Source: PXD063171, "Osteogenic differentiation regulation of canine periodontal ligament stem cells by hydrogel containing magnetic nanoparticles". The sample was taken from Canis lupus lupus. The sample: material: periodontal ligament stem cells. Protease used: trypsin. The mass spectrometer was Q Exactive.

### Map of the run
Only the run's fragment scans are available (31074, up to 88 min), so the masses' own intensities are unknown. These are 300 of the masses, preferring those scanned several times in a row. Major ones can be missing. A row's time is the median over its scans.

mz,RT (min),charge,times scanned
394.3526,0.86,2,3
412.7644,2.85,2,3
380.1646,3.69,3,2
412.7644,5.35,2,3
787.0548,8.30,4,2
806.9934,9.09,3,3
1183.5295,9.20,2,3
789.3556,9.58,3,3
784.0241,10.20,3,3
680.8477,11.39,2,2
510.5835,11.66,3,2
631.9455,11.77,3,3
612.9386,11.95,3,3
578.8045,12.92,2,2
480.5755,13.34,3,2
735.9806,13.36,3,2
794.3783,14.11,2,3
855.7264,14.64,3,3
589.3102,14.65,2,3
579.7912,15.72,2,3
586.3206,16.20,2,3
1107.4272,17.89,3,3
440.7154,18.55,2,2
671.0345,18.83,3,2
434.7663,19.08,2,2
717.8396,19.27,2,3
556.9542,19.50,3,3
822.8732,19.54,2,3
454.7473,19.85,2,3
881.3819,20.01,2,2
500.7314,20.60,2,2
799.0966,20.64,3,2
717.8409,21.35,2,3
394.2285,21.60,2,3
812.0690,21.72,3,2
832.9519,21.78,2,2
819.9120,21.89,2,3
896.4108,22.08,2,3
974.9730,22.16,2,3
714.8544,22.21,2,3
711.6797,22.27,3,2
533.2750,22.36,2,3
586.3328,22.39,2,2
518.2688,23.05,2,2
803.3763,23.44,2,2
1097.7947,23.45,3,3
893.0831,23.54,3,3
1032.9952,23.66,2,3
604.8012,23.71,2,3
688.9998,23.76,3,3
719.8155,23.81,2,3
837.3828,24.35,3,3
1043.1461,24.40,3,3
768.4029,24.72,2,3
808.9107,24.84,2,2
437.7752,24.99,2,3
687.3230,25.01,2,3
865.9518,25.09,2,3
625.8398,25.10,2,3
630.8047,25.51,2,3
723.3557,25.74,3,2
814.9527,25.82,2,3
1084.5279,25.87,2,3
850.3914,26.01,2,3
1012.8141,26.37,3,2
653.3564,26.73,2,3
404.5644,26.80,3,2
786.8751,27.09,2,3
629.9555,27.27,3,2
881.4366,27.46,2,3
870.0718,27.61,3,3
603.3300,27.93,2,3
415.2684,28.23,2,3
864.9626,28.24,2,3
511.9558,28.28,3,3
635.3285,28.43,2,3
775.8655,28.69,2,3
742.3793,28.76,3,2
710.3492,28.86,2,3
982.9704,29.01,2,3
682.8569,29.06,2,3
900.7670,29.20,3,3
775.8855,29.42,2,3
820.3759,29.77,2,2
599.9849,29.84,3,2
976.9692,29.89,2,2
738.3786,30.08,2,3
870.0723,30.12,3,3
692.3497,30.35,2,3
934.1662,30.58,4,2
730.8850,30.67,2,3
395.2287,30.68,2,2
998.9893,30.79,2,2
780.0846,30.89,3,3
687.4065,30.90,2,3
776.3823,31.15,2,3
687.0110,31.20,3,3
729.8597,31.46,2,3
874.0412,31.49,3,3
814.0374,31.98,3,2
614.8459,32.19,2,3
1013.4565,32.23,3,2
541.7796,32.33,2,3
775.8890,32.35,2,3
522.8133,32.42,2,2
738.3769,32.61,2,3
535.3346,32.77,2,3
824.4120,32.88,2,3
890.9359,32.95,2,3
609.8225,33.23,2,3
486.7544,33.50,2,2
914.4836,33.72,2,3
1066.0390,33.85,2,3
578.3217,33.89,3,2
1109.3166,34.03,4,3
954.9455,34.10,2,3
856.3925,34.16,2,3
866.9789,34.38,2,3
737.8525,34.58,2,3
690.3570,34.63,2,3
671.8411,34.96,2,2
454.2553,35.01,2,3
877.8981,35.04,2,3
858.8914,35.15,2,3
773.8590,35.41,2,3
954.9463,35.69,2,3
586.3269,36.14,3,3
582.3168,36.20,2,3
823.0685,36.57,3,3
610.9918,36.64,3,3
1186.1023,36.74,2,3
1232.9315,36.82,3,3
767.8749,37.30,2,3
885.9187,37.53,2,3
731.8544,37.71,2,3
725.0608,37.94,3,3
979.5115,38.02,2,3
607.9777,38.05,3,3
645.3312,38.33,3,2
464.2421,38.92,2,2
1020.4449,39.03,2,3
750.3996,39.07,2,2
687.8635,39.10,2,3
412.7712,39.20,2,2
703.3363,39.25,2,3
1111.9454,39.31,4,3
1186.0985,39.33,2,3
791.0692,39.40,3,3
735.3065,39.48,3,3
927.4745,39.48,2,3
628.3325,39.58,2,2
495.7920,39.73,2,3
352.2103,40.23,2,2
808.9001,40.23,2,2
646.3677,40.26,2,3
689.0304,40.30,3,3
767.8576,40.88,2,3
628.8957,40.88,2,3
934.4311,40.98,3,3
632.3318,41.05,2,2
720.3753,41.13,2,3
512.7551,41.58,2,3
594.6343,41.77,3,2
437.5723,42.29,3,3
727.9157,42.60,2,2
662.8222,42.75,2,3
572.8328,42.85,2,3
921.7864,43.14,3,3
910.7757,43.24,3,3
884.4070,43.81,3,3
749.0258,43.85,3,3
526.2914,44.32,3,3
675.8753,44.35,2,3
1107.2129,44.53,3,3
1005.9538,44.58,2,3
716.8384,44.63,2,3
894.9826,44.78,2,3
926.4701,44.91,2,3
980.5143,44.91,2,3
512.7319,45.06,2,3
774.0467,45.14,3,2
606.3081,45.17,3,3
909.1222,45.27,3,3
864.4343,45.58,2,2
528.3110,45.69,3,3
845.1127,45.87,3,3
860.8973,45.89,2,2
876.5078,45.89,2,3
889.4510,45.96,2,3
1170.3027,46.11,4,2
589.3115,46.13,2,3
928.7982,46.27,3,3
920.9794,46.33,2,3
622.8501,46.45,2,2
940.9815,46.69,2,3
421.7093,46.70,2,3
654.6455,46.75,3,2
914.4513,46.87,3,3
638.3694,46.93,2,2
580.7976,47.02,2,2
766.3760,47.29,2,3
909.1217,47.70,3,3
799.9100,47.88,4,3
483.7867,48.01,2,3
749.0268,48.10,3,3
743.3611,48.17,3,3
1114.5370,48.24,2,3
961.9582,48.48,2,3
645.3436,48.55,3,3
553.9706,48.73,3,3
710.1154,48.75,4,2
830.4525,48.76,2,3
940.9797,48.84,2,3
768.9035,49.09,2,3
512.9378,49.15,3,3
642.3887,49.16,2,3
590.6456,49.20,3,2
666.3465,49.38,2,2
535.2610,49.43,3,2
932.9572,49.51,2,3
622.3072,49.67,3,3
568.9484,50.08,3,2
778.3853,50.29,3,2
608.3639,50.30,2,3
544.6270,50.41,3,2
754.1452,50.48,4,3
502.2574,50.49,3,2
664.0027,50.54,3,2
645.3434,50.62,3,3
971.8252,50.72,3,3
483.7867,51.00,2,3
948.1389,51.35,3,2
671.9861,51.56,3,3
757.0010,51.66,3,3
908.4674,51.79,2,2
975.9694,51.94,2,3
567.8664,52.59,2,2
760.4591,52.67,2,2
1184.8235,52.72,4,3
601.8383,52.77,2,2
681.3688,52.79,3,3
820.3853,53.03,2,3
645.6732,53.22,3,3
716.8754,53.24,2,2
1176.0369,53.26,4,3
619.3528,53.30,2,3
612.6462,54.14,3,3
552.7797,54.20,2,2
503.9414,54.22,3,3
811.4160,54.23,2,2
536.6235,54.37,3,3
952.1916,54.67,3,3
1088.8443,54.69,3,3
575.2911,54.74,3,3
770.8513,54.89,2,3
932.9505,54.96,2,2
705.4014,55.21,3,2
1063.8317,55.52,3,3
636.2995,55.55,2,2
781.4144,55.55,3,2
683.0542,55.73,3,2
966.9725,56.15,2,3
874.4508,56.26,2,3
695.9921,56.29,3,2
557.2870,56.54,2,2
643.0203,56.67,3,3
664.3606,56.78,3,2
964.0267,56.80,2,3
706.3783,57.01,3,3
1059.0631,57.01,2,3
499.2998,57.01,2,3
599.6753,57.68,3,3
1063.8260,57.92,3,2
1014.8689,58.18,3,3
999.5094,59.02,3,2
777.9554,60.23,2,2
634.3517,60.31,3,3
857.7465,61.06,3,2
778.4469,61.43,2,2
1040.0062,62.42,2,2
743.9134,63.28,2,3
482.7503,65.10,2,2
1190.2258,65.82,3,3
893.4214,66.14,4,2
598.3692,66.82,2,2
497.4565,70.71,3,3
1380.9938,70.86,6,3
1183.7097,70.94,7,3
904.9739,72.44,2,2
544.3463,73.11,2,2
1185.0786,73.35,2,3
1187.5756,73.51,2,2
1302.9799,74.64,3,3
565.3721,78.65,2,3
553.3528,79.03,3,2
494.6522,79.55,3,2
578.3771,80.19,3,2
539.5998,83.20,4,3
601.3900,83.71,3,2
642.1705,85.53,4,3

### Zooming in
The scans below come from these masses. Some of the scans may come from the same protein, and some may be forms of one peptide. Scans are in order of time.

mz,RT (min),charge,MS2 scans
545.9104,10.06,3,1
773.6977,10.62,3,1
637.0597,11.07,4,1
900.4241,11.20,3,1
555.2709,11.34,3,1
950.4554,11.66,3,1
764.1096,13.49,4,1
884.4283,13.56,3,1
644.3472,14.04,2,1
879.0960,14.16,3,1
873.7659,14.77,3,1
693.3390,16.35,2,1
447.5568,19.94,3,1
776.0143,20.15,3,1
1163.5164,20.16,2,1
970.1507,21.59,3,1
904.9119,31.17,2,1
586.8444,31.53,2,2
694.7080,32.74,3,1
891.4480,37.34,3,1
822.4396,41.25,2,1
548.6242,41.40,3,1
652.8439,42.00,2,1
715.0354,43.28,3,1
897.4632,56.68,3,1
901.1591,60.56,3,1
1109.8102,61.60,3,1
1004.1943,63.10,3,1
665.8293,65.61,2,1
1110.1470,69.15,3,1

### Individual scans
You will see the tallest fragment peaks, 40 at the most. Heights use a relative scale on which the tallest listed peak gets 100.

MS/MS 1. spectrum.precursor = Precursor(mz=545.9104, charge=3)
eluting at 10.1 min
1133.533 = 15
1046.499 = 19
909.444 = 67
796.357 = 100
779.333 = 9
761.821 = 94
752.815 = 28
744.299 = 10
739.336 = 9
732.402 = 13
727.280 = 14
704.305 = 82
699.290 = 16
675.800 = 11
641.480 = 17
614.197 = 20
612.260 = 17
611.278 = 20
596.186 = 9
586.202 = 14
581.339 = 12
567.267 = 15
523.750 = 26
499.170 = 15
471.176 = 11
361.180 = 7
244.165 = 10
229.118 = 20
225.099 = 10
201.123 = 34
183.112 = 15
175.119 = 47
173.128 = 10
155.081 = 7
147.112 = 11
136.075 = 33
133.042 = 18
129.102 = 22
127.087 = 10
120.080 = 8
First choice: IDGGC(cam)SHLGQSYADR (very high)
Explained peaks: 796.357 y7; 761.821 y14++; 704.305 y13++; 909.444 y8; 175.119 y1; 201.123 a2; 136.075 imm Y; 752.815 y14-H2O++; 523.750 y9++; 611.278 y5; 229.118 b2; 1046.499 y9; 133.042 imm C(cam); 699.290 a7; 567.267 y10++; 1133.533 y10; 727.280 b7; 675.800 y12++; 225.099 internal-SH; 739.336 y6; 779.333 y7-NH3; 361.180 y3

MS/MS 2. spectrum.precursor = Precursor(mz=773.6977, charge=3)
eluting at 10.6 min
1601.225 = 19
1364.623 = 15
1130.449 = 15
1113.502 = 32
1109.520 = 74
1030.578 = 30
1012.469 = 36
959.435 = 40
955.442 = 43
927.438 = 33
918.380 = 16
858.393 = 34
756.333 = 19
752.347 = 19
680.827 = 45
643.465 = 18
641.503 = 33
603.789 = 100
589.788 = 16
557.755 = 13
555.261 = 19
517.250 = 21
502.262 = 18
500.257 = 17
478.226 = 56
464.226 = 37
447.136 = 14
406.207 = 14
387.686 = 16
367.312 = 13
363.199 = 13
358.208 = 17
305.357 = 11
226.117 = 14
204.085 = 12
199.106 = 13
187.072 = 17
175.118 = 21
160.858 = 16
First choice: GEPGPQGHAGAPGPPGPPGSN(deam)GSPGGK (high)
Explained peaks: 603.789 y14++; 1109.520 y13; 478.226 y11++; 680.827 y16++; 955.442 y11; 959.435 b11; 1012.469 y12; 858.393 y10; 1113.502 b13; 555.261 y13++; 502.262 y6; 358.208 y4; 187.072 b2; 1364.623 b16; 226.117 internal-PQ; 406.207 internal-PGPPG

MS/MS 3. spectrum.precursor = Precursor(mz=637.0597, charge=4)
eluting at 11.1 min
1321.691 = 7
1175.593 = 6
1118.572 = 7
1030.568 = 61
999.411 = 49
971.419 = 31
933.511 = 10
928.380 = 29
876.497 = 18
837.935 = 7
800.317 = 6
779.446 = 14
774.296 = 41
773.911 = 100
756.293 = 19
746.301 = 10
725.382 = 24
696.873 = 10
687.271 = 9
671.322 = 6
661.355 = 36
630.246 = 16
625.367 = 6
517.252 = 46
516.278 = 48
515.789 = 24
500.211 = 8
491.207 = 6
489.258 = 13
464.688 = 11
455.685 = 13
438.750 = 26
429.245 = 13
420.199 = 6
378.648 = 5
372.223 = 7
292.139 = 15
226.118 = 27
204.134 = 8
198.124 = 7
First choice: GDRGEN(deam)GSPGAPGAPGHPGPPGPVGPAGK (high)
Explained peaks: 773.911 y18++; 1030.568 y12; 999.411 b11; 516.278 y18+++; 517.252 internal-PGAPGH; 774.296 b8; 661.355 y15++; 971.419 a11; 928.380 b10; 226.118 internal-PGA; 438.750 y10++; 725.382 y17++; 515.789 y12++; 756.293 b8-H2O; 876.497 y10; 630.246 b6; 292.139 internal-PGH; 779.446 y9; 429.245 y5; 455.685 b10-H2O++; 464.688 b10++; 746.301 a8; 933.511 y11; 696.873 y16++; 687.271 b7; 204.134 y2; 500.211 b11++; 837.935 y20++; 372.223 y4; 1321.691 y15; 491.207 b11-H2O++; 625.367 y7; 378.648 b8-H2O++

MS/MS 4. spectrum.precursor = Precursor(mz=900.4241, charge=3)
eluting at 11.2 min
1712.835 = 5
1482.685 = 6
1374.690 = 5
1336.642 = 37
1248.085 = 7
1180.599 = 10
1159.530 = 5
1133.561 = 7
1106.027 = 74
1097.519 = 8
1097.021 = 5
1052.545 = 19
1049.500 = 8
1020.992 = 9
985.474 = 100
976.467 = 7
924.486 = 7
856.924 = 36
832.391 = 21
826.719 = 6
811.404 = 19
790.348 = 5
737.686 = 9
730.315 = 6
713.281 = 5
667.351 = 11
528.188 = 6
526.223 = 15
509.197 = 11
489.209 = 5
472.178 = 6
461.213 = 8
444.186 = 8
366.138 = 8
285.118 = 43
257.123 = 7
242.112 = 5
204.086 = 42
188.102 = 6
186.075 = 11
First choice: GFP(ox)GNP(ox)GAP(ox)GSP(ox)GPAGHQGAIGSP(ox)GPAGPR (very low)
Explained peaks: 985.474 y22++; 1106.027 y25++; 285.118 internal-P(ox)GN; 856.924 y19++; 832.391 y28+++; 811.404 y9; 1052.545 y12; 526.223 internal-P(ox)GNP(ox)GA; 667.351 y7; 1180.599 y13; 1020.992 y23++; 1049.500 y24++; 461.213 a5; 1097.519 y25-NH3++; 1248.085 y28++; 976.467 y22-H2O++; 257.123 internal-QGA; 924.486 y10; 730.315 b8; 472.178 b5-NH3; 1374.690 y15; 242.112 internal-P(ox)GA; 1097.021 y25-H2O++; 1712.835 y19; 489.209 b5; 713.281 b8-NH3

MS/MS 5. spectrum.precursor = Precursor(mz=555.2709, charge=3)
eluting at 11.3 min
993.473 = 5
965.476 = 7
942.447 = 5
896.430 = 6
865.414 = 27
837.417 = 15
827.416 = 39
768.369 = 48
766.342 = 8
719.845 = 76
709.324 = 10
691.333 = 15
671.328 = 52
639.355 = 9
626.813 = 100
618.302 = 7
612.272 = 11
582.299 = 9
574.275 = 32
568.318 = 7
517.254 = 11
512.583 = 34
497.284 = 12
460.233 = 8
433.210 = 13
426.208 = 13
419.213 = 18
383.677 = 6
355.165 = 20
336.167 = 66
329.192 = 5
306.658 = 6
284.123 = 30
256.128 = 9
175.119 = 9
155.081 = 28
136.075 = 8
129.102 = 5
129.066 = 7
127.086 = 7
First choice: GAPGEPGRDGVPGGPGMR (very high)
Explained peaks: 626.813 y13++; 719.845 y15++; 336.167 y7++; 671.328 y7; 768.369 y16++; 827.416 y9; 512.583 y16+++; 574.275 y6; 284.123 internal-PGE; 155.081 internal-PG; 691.333 y14++; 426.208 internal-PGRD; 517.254 y5; 582.299 internal-PGRDGV; 175.119 y1; 460.233 y4; 129.066 b2; 127.086 internal-PG-CO; 965.476 a11; 618.302 y13-NH3++; 942.447 y10; 993.473 b11

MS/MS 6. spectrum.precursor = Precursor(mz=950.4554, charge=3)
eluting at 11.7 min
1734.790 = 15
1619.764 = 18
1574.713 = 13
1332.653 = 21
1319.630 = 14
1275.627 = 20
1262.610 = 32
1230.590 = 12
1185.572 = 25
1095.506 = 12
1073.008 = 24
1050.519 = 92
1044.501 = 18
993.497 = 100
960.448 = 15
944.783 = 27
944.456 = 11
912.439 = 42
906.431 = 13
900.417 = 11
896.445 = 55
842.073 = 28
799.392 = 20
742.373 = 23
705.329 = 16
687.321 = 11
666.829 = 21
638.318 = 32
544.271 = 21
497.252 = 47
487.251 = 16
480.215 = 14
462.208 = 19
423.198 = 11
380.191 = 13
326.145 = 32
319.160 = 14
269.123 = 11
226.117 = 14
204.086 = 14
First choice: GGPGGPGPQGPAGKN(deam)GETGPQGPPGPTGPAGDK (very high)
Explained peaks: 993.497 y11; 1050.519 y12; 896.445 y10; 497.252 y11++; 912.439 y31+++; 638.318 y14++; 1262.610 y28++; 326.145 b5; 944.783 prec-NH3+++; 1185.572 y26++; 1073.008 y24++; 742.373 y8; 544.271 y6; 666.829 y15++; 1332.653 y15; 1275.627 y14; 799.392 y9; 462.208 b7-H2O; 1044.501 y23++; 1619.764 y18; 705.329 b9; 487.251 y5; 1734.790 y19; 960.448 y21++; 319.160 y3; 480.215 b7; 226.117 internal-PQ; 1319.630 y30++; 380.191 internal-PGPQ; 1574.713 b19; 1230.590 b15; 944.456 prec-H2O+++; 423.198 b6; 900.417 b21++; 269.123 b4; 687.321 b9-H2O

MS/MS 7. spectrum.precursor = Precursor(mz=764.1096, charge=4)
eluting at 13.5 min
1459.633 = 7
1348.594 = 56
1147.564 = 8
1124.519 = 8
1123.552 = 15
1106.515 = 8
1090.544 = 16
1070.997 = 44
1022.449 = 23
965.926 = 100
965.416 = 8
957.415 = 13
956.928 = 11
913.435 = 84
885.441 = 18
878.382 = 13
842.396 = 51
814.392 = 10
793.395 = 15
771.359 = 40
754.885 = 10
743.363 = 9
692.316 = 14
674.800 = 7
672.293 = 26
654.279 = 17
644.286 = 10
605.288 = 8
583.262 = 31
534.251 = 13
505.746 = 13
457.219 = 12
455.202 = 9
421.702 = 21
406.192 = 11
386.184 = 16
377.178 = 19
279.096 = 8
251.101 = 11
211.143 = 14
First choice: DRSPESVAAPLPYGHQPQTGSGESAGASGDK (high)
Explained peaks: 965.926 y20++; 913.435 b9; 1348.594 y15; 842.396 b8; 1070.997 y22++; 771.359 b7; 583.262 internal-PYGHQ; 672.293 b6; 421.702 b8++; 377.178 b7-H2O++; 885.441 a9; 654.279 b6-H2O; 386.184 b7++; 211.143 internal-PL; 692.316 y8; 878.382 y10; 957.415 y20-NH3++; 534.251 y6; 505.746 b10++; 457.219 b9++; 406.192 y4; 956.928 y20-H2O++; 644.286 y20+++; 455.202 internal-PYGH; 743.363 a7; 605.288 y7; 1106.515 y23++; 965.416 y11; 674.800 y15++; 1459.633 y16-NH3

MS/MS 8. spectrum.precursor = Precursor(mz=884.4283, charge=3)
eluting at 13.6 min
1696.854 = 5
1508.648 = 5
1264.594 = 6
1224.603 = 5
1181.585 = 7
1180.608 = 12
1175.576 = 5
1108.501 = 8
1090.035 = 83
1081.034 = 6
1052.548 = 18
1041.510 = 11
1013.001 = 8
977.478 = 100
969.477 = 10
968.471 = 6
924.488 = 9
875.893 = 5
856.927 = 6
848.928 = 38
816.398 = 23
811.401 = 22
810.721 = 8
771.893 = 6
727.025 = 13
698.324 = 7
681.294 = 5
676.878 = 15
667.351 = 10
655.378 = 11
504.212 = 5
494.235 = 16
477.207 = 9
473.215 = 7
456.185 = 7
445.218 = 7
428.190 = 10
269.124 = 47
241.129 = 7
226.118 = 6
First choice: GFPGNPGAP(ox)GSPGPAGHQGAIGSP(ox)GPAGPR (very low)
Explained peaks: 977.478 y22++; 1090.035 y25++; 269.124 internal-PGN; 848.928 y19++; 816.398 y28+++; 811.401 y9; 1052.548 y12; 494.235 internal-PGNPGA; 1180.608 y13; 1041.510 y24++; 667.351 y7; 924.488 y10; 1013.001 y23++; 445.218 a5; 456.185 b5-NH3; 698.324 b8; 473.215 b5; 226.118 internal-PGA; 1081.034 y25-H2O++; 771.893 y17++; 968.471 y22-H2O++; 1175.576 y27++; 681.294 b8-NH3; 1696.854 y19

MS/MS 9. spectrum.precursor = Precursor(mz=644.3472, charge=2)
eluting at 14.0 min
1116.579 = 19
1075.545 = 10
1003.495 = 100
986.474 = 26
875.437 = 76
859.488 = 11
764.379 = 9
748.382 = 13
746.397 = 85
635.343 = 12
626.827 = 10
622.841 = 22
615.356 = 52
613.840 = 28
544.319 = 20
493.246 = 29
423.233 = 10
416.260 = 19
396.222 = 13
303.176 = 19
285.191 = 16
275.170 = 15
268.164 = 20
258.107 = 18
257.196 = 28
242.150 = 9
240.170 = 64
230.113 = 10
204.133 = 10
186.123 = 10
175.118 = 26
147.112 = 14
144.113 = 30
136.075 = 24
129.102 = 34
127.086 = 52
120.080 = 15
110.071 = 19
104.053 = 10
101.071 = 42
First choice: QEK(carb)LTELQAGK (high)
Explained peaks: 746.397 y7; 101.071 a1; 129.102 y1-H2O; 258.107 b2; 275.170 y3; 147.112 y1; 635.343 prec-H2O++; 859.488 y8; 204.133 y2; 230.113 a2; 186.123 y2-H2O

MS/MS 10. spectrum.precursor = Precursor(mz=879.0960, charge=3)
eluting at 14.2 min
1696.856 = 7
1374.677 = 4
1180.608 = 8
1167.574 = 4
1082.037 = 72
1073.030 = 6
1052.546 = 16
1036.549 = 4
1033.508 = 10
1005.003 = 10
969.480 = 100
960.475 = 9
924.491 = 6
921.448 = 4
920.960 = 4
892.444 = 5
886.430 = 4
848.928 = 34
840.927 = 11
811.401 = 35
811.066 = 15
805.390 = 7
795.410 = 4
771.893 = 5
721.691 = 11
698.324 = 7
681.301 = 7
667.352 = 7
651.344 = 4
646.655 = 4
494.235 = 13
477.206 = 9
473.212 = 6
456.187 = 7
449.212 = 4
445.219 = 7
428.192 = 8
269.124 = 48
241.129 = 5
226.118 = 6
First choice: GFPGNPGAPGSPGPAGHQGAIGSP(ox)GPAGPR (low)
Explained peaks: 969.480 y22++; 1082.037 y25++; 269.124 internal-PGN; 811.401 y9; 848.928 y19++; 1052.546 y12; 811.066 y28+++; 494.235 internal-PGNPGA; 1033.508 y24++; 1005.003 y23++; 960.475 y22-H2O++; 1180.608 y13; 445.219 a5; 667.352 y7; 681.301 b8-NH3; 456.187 b5-NH3; 1696.856 y19; 698.324 b8; 1073.030 y25-H2O++; 226.118 internal-PGA; 473.212 b5; 924.491 y10; 892.444 y20++; 771.893 y17++; 1374.677 y15; 1167.574 y27++; 920.960 y21++

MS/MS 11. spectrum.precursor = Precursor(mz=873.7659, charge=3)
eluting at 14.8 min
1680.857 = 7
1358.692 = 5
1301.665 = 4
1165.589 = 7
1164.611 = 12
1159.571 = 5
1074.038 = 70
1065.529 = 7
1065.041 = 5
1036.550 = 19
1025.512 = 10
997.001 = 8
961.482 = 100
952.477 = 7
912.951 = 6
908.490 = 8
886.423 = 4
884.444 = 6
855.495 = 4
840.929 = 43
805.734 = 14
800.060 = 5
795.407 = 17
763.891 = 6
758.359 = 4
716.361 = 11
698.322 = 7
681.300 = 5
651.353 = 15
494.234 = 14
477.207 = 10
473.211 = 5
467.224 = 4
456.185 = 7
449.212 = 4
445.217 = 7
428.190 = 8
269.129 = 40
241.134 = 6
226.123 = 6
First choice: GFPGNPGAPGSPGPAGHQGAIGSPGPAGPR (very high)
Explained peaks: 961.482 y22++; 1074.038 y25++; 840.929 y19++; 1036.550 y12; 795.407 y9; 651.353 y7; 805.734 y28+++; 494.234 internal-PGNPGA; 1164.611 y13; 1025.512 y24++; 908.490 y10; 997.001 y23++; 1680.857 y19; 445.217 a5; 952.477 y22-H2O++; 1065.529 y25-NH3++; 698.322 b8; 456.185 b5-NH3; 763.891 y17++; 884.444 y20++; 1358.692 y15; 681.300 b8-NH3; 1065.041 y25-H2O++; 473.211 b5; 1159.571 y27++; 467.224 internal-PGAPGS; 1301.665 y14

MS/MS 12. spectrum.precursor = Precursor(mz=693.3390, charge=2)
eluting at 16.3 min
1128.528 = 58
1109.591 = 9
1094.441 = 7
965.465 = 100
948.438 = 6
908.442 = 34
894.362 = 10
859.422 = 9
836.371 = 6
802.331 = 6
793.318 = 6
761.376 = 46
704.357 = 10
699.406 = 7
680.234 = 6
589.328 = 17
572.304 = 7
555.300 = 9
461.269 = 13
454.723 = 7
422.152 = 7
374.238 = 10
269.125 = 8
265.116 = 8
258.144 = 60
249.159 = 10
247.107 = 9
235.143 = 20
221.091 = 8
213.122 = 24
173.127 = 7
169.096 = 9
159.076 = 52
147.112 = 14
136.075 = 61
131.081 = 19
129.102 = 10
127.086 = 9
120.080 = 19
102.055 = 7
First choice: SAVYGFGDQSNLK (very high)
Explained peaks: 965.465 y9; 136.075 imm Y; 258.144 b3; 1128.528 y10; 159.076 b2; 761.376 y7; 908.442 y8; 120.080 imm F; 131.081 a2; 589.328 y5; 147.112 y1; 461.269 y4; 374.238 y3; 129.102 y1-H2O; 704.357 y6; 221.091 internal-YG; 572.304 y5-NH3; 454.723 y8++; 948.438 y9-NH3

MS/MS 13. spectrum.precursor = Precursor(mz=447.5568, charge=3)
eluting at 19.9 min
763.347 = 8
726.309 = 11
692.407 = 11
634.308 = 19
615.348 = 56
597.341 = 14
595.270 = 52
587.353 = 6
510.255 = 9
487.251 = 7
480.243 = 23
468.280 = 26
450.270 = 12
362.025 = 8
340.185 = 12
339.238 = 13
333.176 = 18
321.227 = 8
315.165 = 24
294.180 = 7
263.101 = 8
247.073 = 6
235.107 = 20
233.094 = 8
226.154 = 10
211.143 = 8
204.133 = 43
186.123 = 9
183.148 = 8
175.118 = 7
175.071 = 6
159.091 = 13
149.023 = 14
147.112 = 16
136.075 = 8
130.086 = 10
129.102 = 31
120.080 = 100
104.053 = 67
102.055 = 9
First choice: KPIEFMDFEGK (very high)
Explained peaks: 120.080 imm F; 104.053 imm M; 615.348 b5; 595.270 y5; 204.133 y2; 129.102 y1-H2O; 468.280 b4; 315.165 y3-H2O; 480.243 y4; 235.107 internal-DF-CO; 333.176 y3; 147.112 y1; 597.341 b5-H2O; 339.238 b3; 450.270 b4-H2O; 340.185 internal-PIE; 726.309 y6; 130.086 y1-NH3; 226.154 b2; 102.055 imm E; 186.123 y2-H2O; 263.101 internal-DF; 321.227 b3-H2O; 183.148 internal-PI-CO; 211.143 internal-PI; 487.251 internal-PIEF; 587.353 a5; 247.073 internal-MD

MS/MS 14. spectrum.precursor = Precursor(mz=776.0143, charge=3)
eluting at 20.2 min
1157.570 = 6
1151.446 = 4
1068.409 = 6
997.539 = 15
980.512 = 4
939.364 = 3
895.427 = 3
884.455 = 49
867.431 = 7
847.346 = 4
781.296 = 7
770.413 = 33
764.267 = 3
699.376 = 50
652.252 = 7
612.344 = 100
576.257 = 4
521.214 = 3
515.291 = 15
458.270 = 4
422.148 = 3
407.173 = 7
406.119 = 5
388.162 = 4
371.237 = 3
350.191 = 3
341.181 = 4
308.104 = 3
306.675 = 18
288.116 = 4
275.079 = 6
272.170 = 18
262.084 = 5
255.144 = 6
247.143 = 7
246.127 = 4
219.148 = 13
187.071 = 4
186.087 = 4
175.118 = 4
First choice: VFC(cam)NMETGETC(cam)LNASPGSVPR (very high)
Explained peaks: 612.344 y6; 699.376 y7; 884.455 y9; 770.413 y8; 306.675 y6++; 272.170 y2; 997.539 y10; 515.291 y5; 219.148 a2; 867.431 y9-NH3; 652.252 b5; 247.143 b2; 407.173 b3; 781.296 b6; 275.079 internal-C(cam)N; 1157.570 y11; 1068.409 b9; 255.144 y2-NH3; 262.084 internal-TC(cam); 406.119 internal-C(cam)NM; 980.512 y10-NH3; 1151.446 b10-H2O; 341.181 internal-PGSV; 175.118 y1; 288.116 internal-ETG; 187.071 internal-GE; 388.162 internal-C(cam)LN; 458.270 y4; 186.087 internal-NA; 939.364 b8; 371.237 y3; 521.214 b4; 350.191 y7++; 308.104 internal-FC(cam); 764.267 b6-NH3; 422.148 internal-FC(cam)N

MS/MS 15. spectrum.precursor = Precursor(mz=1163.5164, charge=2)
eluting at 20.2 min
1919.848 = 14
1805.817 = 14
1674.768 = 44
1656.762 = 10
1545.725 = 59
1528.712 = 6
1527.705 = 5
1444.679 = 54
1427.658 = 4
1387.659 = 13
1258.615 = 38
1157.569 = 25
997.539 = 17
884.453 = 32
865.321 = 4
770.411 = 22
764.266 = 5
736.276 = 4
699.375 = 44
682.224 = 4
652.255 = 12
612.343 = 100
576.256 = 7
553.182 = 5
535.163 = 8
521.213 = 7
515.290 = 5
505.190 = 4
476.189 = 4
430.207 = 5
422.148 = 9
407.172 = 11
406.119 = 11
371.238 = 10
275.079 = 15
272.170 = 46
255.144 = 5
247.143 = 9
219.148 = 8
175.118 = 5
The same neutral mass as scan 14, at another charge and at about the same time. Recurring here: that scan's y3, y5, y6, y7, y8, y9, y10 and y11.
First choice: VFC(cam)NMETGETC(cam)LNASPGSVPR (very high)
Explained peaks: 612.343 y6; 1545.725 y15; 1444.679 y14; 272.170 y2; 1674.768 y16; 699.375 y7; 1258.615 y12; 884.453 y9; 1157.569 y11; 770.411 y8; 997.539 y10; 275.079 internal-C(cam)N; 1805.817 y17; 1919.848 y18; 1387.659 y13; 652.255 b5; 407.172 b3; 406.119 internal-C(cam)NM; 1656.762 y16-H2O; 371.238 y3; 422.148 internal-FC(cam)N; 247.143 b2; 219.148 a2; 535.163 internal-C(cam)NME; 521.213 b4; 1528.712 y15-H2O isotope; 764.266 b6-NH3; 175.118 y1; 515.290 y5; 255.144 y2-NH3; 1527.705 y15-H2O; 1427.658 y14-NH3; 865.321 b7-NH3

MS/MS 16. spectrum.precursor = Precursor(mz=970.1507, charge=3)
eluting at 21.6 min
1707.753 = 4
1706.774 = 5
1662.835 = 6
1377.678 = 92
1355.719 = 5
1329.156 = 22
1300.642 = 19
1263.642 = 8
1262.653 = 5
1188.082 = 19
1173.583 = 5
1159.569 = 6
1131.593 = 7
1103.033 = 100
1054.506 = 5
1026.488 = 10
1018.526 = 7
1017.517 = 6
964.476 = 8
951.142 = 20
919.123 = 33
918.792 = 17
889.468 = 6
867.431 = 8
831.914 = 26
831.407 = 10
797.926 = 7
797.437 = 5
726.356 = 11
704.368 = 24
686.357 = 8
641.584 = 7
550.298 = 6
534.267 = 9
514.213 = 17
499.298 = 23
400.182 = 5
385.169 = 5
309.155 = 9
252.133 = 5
First choice: GPPGPQGLPGLAGTAGEPGRDGNPGSDGLPGR (high)
Explained peaks: 1103.033 y24++; 1377.678 y30++; 919.123 y30+++ isotope; 704.368 b8; 499.298 y5; 1329.156 y29++; 951.142 y31+++; 1188.082 y26++; 1300.642 y28++; 918.792 y30+++; 726.356 y15++; 1026.488 y11; 534.267 b6; 309.155 b4; 686.357 b8-H2O; 964.476 prec-NH3+++; 1159.569 y25++; 550.298 internal-PGPQGL; 1054.506 y23++; 252.133 b3

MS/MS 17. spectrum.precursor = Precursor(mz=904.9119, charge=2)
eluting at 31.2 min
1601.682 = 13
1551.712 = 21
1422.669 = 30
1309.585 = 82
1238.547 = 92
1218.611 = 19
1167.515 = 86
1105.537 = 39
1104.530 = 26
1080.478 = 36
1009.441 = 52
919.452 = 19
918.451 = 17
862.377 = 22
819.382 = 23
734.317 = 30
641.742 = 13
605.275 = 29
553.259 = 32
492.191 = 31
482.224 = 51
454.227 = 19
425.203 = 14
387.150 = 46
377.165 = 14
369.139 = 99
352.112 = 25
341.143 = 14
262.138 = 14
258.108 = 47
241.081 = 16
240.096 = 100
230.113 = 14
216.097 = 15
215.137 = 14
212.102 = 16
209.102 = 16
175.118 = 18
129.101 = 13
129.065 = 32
First choice: EQELAASAFQELDDDK (very high)
Explained peaks: 240.096 b2-H2O; 369.139 b3-H2O; 1238.547 y11; 1167.515 y10; 1309.585 y12; 1009.441 y8; 482.224 b4-H2O; 258.108 b2; 387.150 b3; 1080.478 y9; 553.259 b5-H2O; 492.191 y4; 1422.669 y13; 734.317 y6; 605.275 y5; 862.377 y7; 1551.712 y14; 241.081 b2-NH3; 230.113 a2; 377.165 y3; 262.138 y2; 129.101 y1-H2O

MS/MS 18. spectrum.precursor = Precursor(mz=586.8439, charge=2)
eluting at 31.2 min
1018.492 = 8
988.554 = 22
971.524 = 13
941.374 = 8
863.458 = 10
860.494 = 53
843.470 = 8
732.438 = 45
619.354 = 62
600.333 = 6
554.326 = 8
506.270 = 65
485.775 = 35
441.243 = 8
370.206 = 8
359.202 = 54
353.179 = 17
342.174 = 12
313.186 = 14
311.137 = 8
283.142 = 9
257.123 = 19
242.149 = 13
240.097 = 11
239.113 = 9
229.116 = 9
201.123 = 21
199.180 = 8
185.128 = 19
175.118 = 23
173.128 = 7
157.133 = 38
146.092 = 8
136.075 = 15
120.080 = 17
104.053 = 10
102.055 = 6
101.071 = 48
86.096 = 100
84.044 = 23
First choice: ALQQLLFPSR (very high)
Explained peaks: 86.096 imm L/I; 506.270 y4; 619.354 y5; 359.202 y3; 860.494 y7; 101.071 imm Q; 732.438 y6; 157.133 a2; 485.775 y8-H2O++; 175.118 y1; 84.044 imm Q-NH3; 988.554 y8; 185.128 b2; 257.123 internal-QQ; 120.080 imm F; 313.186 b3; 242.149 internal-LQ; 971.524 y8-NH3; 342.174 y3-NH3; 441.243 b4; 370.206 internal-LQQ; 554.326 b5; 843.470 y7-NH3

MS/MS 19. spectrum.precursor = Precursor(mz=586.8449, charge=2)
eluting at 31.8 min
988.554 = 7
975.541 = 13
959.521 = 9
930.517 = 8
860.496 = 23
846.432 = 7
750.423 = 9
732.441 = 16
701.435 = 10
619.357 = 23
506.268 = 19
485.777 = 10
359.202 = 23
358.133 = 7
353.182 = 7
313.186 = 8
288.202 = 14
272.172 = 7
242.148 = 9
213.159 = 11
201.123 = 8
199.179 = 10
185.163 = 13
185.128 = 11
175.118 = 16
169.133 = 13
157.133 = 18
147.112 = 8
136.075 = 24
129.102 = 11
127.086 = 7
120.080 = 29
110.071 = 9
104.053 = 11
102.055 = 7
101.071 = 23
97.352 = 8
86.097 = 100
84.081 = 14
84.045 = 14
The same precursor as scan 18. The peaks in common include that scan's b3, y1, y3, y4, y5, y6, y7 and y8.
First choice: ALQQLLFPSR (very high)
Explained peaks: 86.097 imm L/I; 120.080 imm F; 359.202 y3; 101.071 imm Q; 860.496 y7; 619.357 y5; 506.268 y4; 157.133 a2; 175.118 y1; 732.441 y6; 84.045 imm Q-NH3; 185.128 b2; 485.777 y8-H2O++; 242.148 internal-LQ; 313.186 b3; 988.554 y8

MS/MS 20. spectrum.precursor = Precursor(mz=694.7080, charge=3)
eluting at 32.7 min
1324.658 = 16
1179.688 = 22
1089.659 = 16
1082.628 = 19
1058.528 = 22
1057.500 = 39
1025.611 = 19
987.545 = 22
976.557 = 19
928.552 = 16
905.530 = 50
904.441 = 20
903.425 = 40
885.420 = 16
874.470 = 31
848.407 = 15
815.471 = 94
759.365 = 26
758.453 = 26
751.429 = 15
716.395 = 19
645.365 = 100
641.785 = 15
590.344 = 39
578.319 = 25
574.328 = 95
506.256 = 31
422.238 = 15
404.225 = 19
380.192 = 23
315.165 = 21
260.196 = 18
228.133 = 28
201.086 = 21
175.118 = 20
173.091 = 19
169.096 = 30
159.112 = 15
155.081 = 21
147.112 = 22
First choice: GSPGPQGPPGAPGPLGIAGITGAR (high)
Explained peaks: 645.365 y7; 574.328 y6; 815.471 y9; 903.425 b11; 1057.500 b13; 590.344 y13++; 169.096 internal-AP; 758.453 y8; 380.192 internal-PGPQ; 1179.688 y13; 155.081 internal-PG; 175.118 y1; 1082.628 y12; 404.225 y4; 1025.611 y11; 885.420 b11-H2O; 1324.658 b16; 928.552 y10; 422.238 internal-PGPLG; 751.429 y17++

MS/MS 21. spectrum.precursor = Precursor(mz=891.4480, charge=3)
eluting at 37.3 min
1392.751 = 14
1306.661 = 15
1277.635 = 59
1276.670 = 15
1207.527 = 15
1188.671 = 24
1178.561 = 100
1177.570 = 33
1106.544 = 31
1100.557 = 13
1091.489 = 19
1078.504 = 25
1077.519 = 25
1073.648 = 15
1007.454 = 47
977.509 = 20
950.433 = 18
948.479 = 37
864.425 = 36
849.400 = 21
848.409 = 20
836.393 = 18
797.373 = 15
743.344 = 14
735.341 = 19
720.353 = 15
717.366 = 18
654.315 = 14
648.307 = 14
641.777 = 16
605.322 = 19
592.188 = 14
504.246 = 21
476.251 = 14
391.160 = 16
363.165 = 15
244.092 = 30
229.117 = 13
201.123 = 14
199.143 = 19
First choice: VVAGVLHLGNIDFEEAGNTSGGC(cam)NLK isolated at M+1 (high)
Explained peaks: 1277.635 y25-H2O++; 1007.454 y10; 1078.504 y11; 1188.671 b12; 199.143 b2; 735.341 y7; 950.433 y9; 836.393 y8; 1073.648 b11; 1207.527 y12; 648.307 y6

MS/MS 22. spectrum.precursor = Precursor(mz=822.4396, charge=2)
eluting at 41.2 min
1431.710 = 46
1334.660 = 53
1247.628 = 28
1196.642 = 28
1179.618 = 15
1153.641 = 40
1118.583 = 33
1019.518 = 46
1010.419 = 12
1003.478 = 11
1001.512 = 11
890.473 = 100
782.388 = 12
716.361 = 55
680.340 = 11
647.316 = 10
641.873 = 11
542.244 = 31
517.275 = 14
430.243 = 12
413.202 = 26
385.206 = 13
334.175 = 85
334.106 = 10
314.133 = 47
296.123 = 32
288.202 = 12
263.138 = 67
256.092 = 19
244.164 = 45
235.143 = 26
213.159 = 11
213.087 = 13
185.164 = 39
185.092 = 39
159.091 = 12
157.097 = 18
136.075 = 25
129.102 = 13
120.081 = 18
First choice: IVPSEVEPLYSWPK (very high)
Explained peaks: 890.473 y7; 716.361 y12++; 1334.660 y11; 314.133 internal-PSE; 1019.518 y8; 1431.710 y12; 244.164 y2; 185.092 internal-PS; 185.164 a2; 1118.583 y9; 296.123 internal-PSE-H2O; 542.244 internal-PSEVE; 1247.628 y10; 413.202 internal-VPSE; 136.075 imm Y; 157.097 internal-PS-CO; 517.275 y4; 129.102 y1-H2O; 430.243 y3; 159.091 imm W; 1001.512 y8-H2O; 213.159 b2; 680.340 y5; 647.316 internal-PLYSW

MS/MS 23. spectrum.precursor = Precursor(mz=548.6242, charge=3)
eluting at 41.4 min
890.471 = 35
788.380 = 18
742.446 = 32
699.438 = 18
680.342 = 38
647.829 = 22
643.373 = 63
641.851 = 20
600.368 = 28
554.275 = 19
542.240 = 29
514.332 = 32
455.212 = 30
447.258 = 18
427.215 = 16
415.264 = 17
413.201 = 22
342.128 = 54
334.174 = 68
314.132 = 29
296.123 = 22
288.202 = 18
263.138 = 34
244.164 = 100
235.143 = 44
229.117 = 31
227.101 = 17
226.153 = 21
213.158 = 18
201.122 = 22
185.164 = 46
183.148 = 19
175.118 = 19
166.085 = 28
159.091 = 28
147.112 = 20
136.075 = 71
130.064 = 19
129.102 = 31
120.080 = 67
Same neutral mass as scan 22, in a different charge state and at about the same time. Recurring here: scan 22's b2, y2, y5 and y7.
First choice: IVPSEVEPLYSWPK (high)
Explained peaks: 244.164 y2; 136.075 imm Y; 185.164 a2; 680.342 y5; 890.471 y7; 129.102 y1-H2O; 455.212 internal-EVEP; 314.132 internal-PSE; 542.240 internal-PSEVE; 159.091 imm W; 296.123 internal-PSE-H2O; 413.201 internal-VPSE; 226.153 y2-H2O; 147.112 y1; 213.158 b2

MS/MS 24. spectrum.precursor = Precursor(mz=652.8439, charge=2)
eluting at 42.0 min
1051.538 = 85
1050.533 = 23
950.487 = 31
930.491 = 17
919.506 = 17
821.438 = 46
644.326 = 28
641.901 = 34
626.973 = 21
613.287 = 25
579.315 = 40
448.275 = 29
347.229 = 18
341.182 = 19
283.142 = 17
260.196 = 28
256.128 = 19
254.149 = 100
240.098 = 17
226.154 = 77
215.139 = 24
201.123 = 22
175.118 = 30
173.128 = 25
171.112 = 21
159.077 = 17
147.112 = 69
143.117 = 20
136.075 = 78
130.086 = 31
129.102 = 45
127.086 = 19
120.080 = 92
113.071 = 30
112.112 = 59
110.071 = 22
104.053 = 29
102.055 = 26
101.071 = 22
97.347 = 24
First choice: (+26)-INTEEIMTSLK (high)
Explained peaks: 254.149 b2; 1051.538 y9; 226.154 a2; 147.112 y1; 112.112 a1; 821.438 y7; 129.102 y1-H2O; 579.315 y5; 130.086 y1-NH3; 950.487 y8; 448.275 y4; 104.053 imm M; 644.326 prec-NH3++; 260.196 y2; 102.055 imm E; 613.287 b5; 173.128 internal-SL-CO; 201.123 internal-SL; 347.229 y3

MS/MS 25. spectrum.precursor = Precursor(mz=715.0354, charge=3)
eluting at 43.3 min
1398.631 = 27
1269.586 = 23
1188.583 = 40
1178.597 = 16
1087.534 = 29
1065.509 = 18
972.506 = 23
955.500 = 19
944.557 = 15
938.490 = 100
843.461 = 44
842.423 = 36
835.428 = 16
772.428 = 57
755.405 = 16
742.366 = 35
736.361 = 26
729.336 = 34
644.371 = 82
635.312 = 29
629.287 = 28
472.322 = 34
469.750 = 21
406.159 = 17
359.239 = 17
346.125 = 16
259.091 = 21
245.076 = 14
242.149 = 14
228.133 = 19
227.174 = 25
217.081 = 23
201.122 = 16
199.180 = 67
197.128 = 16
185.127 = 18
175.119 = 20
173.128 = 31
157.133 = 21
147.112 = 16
First choice: IAQSEAELITDEAQGDLALR (very high)
Explained peaks: 644.371 y6; 199.180 internal-LI-CO; 772.428 y7; 843.461 y8; 1188.583 y11; 842.423 b8; 472.322 y4; 729.336 b7; 1087.534 y10; 227.174 internal-LI; 217.081 internal-SE; 972.506 y9; 157.133 a2; 175.119 y1; 955.500 b9; 185.127 b2; 359.239 y3; 346.125 internal-TDE; 755.405 y7-NH3; 245.076 internal-DE

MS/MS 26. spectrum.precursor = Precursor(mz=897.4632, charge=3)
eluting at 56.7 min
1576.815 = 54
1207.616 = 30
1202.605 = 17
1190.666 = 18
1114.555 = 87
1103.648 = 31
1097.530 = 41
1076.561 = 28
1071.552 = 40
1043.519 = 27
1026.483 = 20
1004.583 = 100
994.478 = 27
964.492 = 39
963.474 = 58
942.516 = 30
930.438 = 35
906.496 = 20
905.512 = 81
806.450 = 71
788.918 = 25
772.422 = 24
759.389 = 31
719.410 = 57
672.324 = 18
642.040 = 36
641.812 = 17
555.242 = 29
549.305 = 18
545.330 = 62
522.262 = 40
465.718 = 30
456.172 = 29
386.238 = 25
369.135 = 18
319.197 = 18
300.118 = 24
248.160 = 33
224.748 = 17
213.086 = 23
First choice: not identified

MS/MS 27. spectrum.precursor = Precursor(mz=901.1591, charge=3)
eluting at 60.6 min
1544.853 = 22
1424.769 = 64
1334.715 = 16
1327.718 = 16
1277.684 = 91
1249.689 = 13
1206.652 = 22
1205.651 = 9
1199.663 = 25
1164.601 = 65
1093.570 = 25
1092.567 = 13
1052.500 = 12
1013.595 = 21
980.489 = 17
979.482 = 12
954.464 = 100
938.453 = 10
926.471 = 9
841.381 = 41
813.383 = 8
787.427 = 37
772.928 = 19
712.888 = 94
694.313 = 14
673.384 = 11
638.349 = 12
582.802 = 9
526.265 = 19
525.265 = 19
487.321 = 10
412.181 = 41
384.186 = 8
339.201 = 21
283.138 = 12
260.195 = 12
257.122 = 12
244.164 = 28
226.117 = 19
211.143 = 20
First choice: GIEEGAHFIPLIPGAGEIINADNIIK (very high)
Explained peaks: 954.464 b9; 712.888 y14++; 1277.684 b12; 1164.601 b11; 1424.769 y14; 841.381 b8; 412.181 internal-PGAGE; 787.427 y7; 244.164 y4++; 1199.663 y11; 339.201 internal-IPGA; 1013.595 y9; 211.143 internal-IP; 526.265 b10++; 226.117 internal-PGA; 525.265 internal-PGAGEI; 1327.718 y13; 694.313 b7; 1249.689 a12; 260.195 y2; 283.138 internal-PGAG; 673.384 y6; 487.321 y4; 582.802 b11++; 926.471 a9; 813.383 a8

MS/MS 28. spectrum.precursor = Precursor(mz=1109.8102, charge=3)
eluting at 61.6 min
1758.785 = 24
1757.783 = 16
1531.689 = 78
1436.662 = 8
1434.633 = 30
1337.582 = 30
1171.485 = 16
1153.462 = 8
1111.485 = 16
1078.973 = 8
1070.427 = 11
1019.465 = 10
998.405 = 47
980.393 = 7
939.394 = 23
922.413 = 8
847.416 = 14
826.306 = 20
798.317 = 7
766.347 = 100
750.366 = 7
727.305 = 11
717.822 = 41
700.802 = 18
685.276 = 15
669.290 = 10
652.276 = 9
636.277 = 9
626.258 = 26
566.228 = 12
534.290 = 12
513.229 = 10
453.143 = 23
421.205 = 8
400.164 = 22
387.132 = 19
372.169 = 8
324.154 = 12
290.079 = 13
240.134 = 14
First choice: C(cam)EYLMELMTPAAC(cam)PEPPPELPTDGDHDEL (very high)
Explained peaks: 766.347 y14++; 1531.689 y14; 998.405 y9; 717.822 y13++; 1337.582 y12; 1434.633 y13; 626.258 internal-PAAC(cam)PE; 1758.785 y16 isotope; 453.143 b3; 939.394 b7; 400.164 internal-PAAC(cam); 826.306 b6; 387.132 internal-C(cam)PE; 1757.783 y16; 1111.485 y10; 1171.485 b9; 685.276 y6; 240.134 internal-PAA; 290.079 b2; 534.290 internal-PPPEL; 566.228 b4; 324.154 internal-PEP; 1070.427 b8; 513.229 y4; 669.290 y12++; 1078.973 y20++; 421.205 internal-PEPP; 1153.462 b9-H2O; 798.317 a6; 980.393 y9-H2O

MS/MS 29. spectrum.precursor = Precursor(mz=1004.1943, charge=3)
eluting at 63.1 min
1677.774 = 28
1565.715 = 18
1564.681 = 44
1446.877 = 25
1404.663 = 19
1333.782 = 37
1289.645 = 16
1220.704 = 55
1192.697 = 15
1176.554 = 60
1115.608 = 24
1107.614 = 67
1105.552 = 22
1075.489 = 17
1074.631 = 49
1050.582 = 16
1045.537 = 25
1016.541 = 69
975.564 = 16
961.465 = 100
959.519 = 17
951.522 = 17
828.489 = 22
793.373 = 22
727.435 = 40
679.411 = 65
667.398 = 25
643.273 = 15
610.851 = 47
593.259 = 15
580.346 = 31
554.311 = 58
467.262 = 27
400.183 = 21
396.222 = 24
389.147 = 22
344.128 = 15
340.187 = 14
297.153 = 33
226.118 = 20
First choice: LGRPTLPSEVGIIIC(cam)DITNPASLDEMAK (high)
Explained peaks: 961.465 y9; 1016.541 b19-H2O++; 1107.614 b11; 1176.554 y11; 554.311 b11++; 1220.704 b12; 610.851 b12++; 1564.681 y14; 1333.782 b13; 1677.774 y15; 467.262 b9-H2O++; 1446.877 b14; 667.398 b13++; 793.373 y7; 389.147 internal-IC(cam)D; 1404.663 y13; 959.519 b18-H2O++; 951.522 b9; 1050.582 b10; 1289.645 y12; 1192.697 a12; 593.259 y5

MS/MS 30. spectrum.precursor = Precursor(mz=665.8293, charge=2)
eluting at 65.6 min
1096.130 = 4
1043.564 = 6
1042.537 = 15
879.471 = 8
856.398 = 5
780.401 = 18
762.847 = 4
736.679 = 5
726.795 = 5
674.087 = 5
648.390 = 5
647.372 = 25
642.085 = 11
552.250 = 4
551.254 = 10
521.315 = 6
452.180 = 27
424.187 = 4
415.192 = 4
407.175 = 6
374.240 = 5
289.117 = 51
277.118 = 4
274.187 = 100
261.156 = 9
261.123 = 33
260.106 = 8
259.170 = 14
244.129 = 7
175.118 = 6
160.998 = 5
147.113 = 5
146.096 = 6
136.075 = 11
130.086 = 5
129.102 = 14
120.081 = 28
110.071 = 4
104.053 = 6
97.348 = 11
First choice: (+26)-FDYVMQFLNK (high)
Explained peaks: 289.117 b2; 261.123 a2; 120.081 imm F; 452.180 b3; 780.401 y6; 1042.537 y8; 129.102 y1-H2O; 136.075 imm Y; 551.254 b4; 261.156 y2; 879.471 y7; 260.106 internal-MQ; 244.129 y2-NH3; 407.175 internal-MQF; 521.315 y4; 104.053 imm M; 146.096 a1; 130.086 y1-NH3; 147.113 y1; 374.240 y3; 424.187 a3

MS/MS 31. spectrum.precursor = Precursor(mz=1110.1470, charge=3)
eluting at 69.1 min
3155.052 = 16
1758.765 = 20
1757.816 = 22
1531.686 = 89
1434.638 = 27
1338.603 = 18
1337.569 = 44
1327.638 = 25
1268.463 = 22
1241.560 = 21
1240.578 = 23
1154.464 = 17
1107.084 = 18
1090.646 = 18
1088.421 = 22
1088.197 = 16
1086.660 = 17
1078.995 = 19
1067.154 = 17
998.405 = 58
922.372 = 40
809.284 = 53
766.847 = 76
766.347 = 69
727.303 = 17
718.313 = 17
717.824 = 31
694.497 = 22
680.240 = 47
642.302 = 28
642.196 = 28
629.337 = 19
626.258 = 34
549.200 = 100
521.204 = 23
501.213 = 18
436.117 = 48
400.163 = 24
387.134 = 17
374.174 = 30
First choice: C(cam)EYLMELMTPAAC(cam)PEPPPELPTDGDHDEL isolated at M+1 (low)
Explained peaks: 1531.686 y14; 766.847 y14++ isotope; 766.347 y14++; 998.405 y9; 1337.569 y12; 626.258 internal-PAAC(cam)PE; 717.824 y13++; 374.174 internal-LME; 1434.638 y13; 400.163 internal-PAAC(cam); 387.134 internal-C(cam)PE

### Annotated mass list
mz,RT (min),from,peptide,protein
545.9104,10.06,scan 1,IDGGC(cam)SHLGQSYADR,COL3A1
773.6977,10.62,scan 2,GEPGPQGHAGAPGPPGPPGSN(deam)GSPGGK,COL3A1
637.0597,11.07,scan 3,GDRGEN(deam)GSPGAPGAPGHPGPPGPVGPAGK,COL3A1
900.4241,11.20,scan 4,GFP(ox)GNP(ox)GAP(ox)GSP(ox)GPAGHQGAIGSP(ox)GPAGPR (only a guess),"COL3A1, if the peptide is right"
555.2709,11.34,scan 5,GAPGEPGRDGVPGGPGMR,COL3A1
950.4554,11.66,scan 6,GGPGGPGPQGPAGKN(deam)GETGPQGPPGPTGPAGDK,COL3A1
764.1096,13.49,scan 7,DRSPESVAAPLPYGHQPQTGSGESAGASGDK,SLC5A2
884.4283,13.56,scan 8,GFPGNPGAP(ox)GSPGPAGHQGAIGSP(ox)GPAGPR (only a guess),"COL3A1, if the peptide is right"
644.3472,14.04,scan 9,QEK(carb)LTELQAGK,PRKCSH
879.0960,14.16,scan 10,GFPGNPGAPGSPGPAGHQGAIGSP(ox)GPAGPR (uncertain),"COL3A1, if the peptide is right"
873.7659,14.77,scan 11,GFPGNPGAPGSPGPAGHQGAIGSPGPAGPR,COL3A1
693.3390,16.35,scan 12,SAVYGFGDQSNLK,SCCPDH
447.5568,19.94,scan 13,KPIEFMDFEGK,SLC38A5
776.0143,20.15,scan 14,VFC(cam)NMETGETC(cam)LNASPGSVPR,COL3A1
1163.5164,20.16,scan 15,VFC(cam)NMETGETC(cam)LNASPGSVPR,COL3A1
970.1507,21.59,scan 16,GPPGPQGLPGLAGTAGEPGRDGNPGSDGLPGR,COL3A1
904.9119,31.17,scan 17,EQELAASAFQELDDDK,PRKCSH
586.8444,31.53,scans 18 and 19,ALQQLLFPSR,SLC38A5
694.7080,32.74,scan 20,GSPGPQGPPGAPGPLGIAGITGAR,COL3A1
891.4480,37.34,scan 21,VVAGVLHLGNIDFEEAGNTSGGC(cam)NLK isolated at M+1,MYO6
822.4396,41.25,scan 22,IVPSEVEPLYSWPK,SLC38A5
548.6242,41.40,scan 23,IVPSEVEPLYSWPK,SLC38A5
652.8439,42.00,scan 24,(+26)-INTEEIMTSLK,COL3A1
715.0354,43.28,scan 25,IAQSEAELITDEAQGDLALR,MYO6
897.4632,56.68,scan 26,unknown,-
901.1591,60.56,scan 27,GIEEGAHFIPLIPGAGEIINADNIIK,ABCD3
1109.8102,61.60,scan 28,C(cam)EYLMELMTPAAC(cam)PEPPPELPTDGDHDEL,PRKCSH
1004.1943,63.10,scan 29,LGRPTLPSEVGIIIC(cam)DITNPASLDEMAK,SCCPDH
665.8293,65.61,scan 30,(+26)-FDYVMQFLNK,glutaminase (A0A8C0RLP8)
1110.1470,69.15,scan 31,C(cam)EYLMELMTPAAC(cam)PEPPPELPTDGDHDEL isolated at M+1 (uncertain),"PRKCSH, if the peptide is right"

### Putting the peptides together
- Scans 1, 2, 3, 5, 6, 11, 14, 15, 16, 20 and 24: 10 peptides of Collagen type III alpha 1 chain (COL3A1, A0A8C0MYN9). These scans cover residues 28-42, 369-395, 519-536, 597-629, 933-956, 993-1024, 1032-1060, 1110-1139, 1228-1238 and 1291-1311 of its 1465 residues. Scans 4, 8 and 10 may belong here too.
- Scans 9, 17 and 28: 3 peptides of Glucosidase 2 subunit beta (PRKCSH, A0A8C0NY04). These scans cover residues 155-165, 209-224 and 509-537 of its 537 residues. Scan 31 may belong here too.
- Scans 12 and 29: 2 peptides of Saccharopine dehydrogenase-like oxidoreductase (SCCPDH, A0A8C0NDG8). These scans cover residues 63-90 and 199-211 of its 429 residues.
- Scans 13, 18, 19, 22 and 23: 3 peptides of Solute carrier family 38 member 5 (SLC38A5, A0A8C0T4J7). These scans cover residues 55-65, 378-387 and 442-455 of its 490 residues.
- Scans 21 and 25: 2 peptides of Unconventional myosin-VI (MYO6, A0A8C0MV85). These scans cover residues 340-365 and 1016-1035 of its 1285 residues.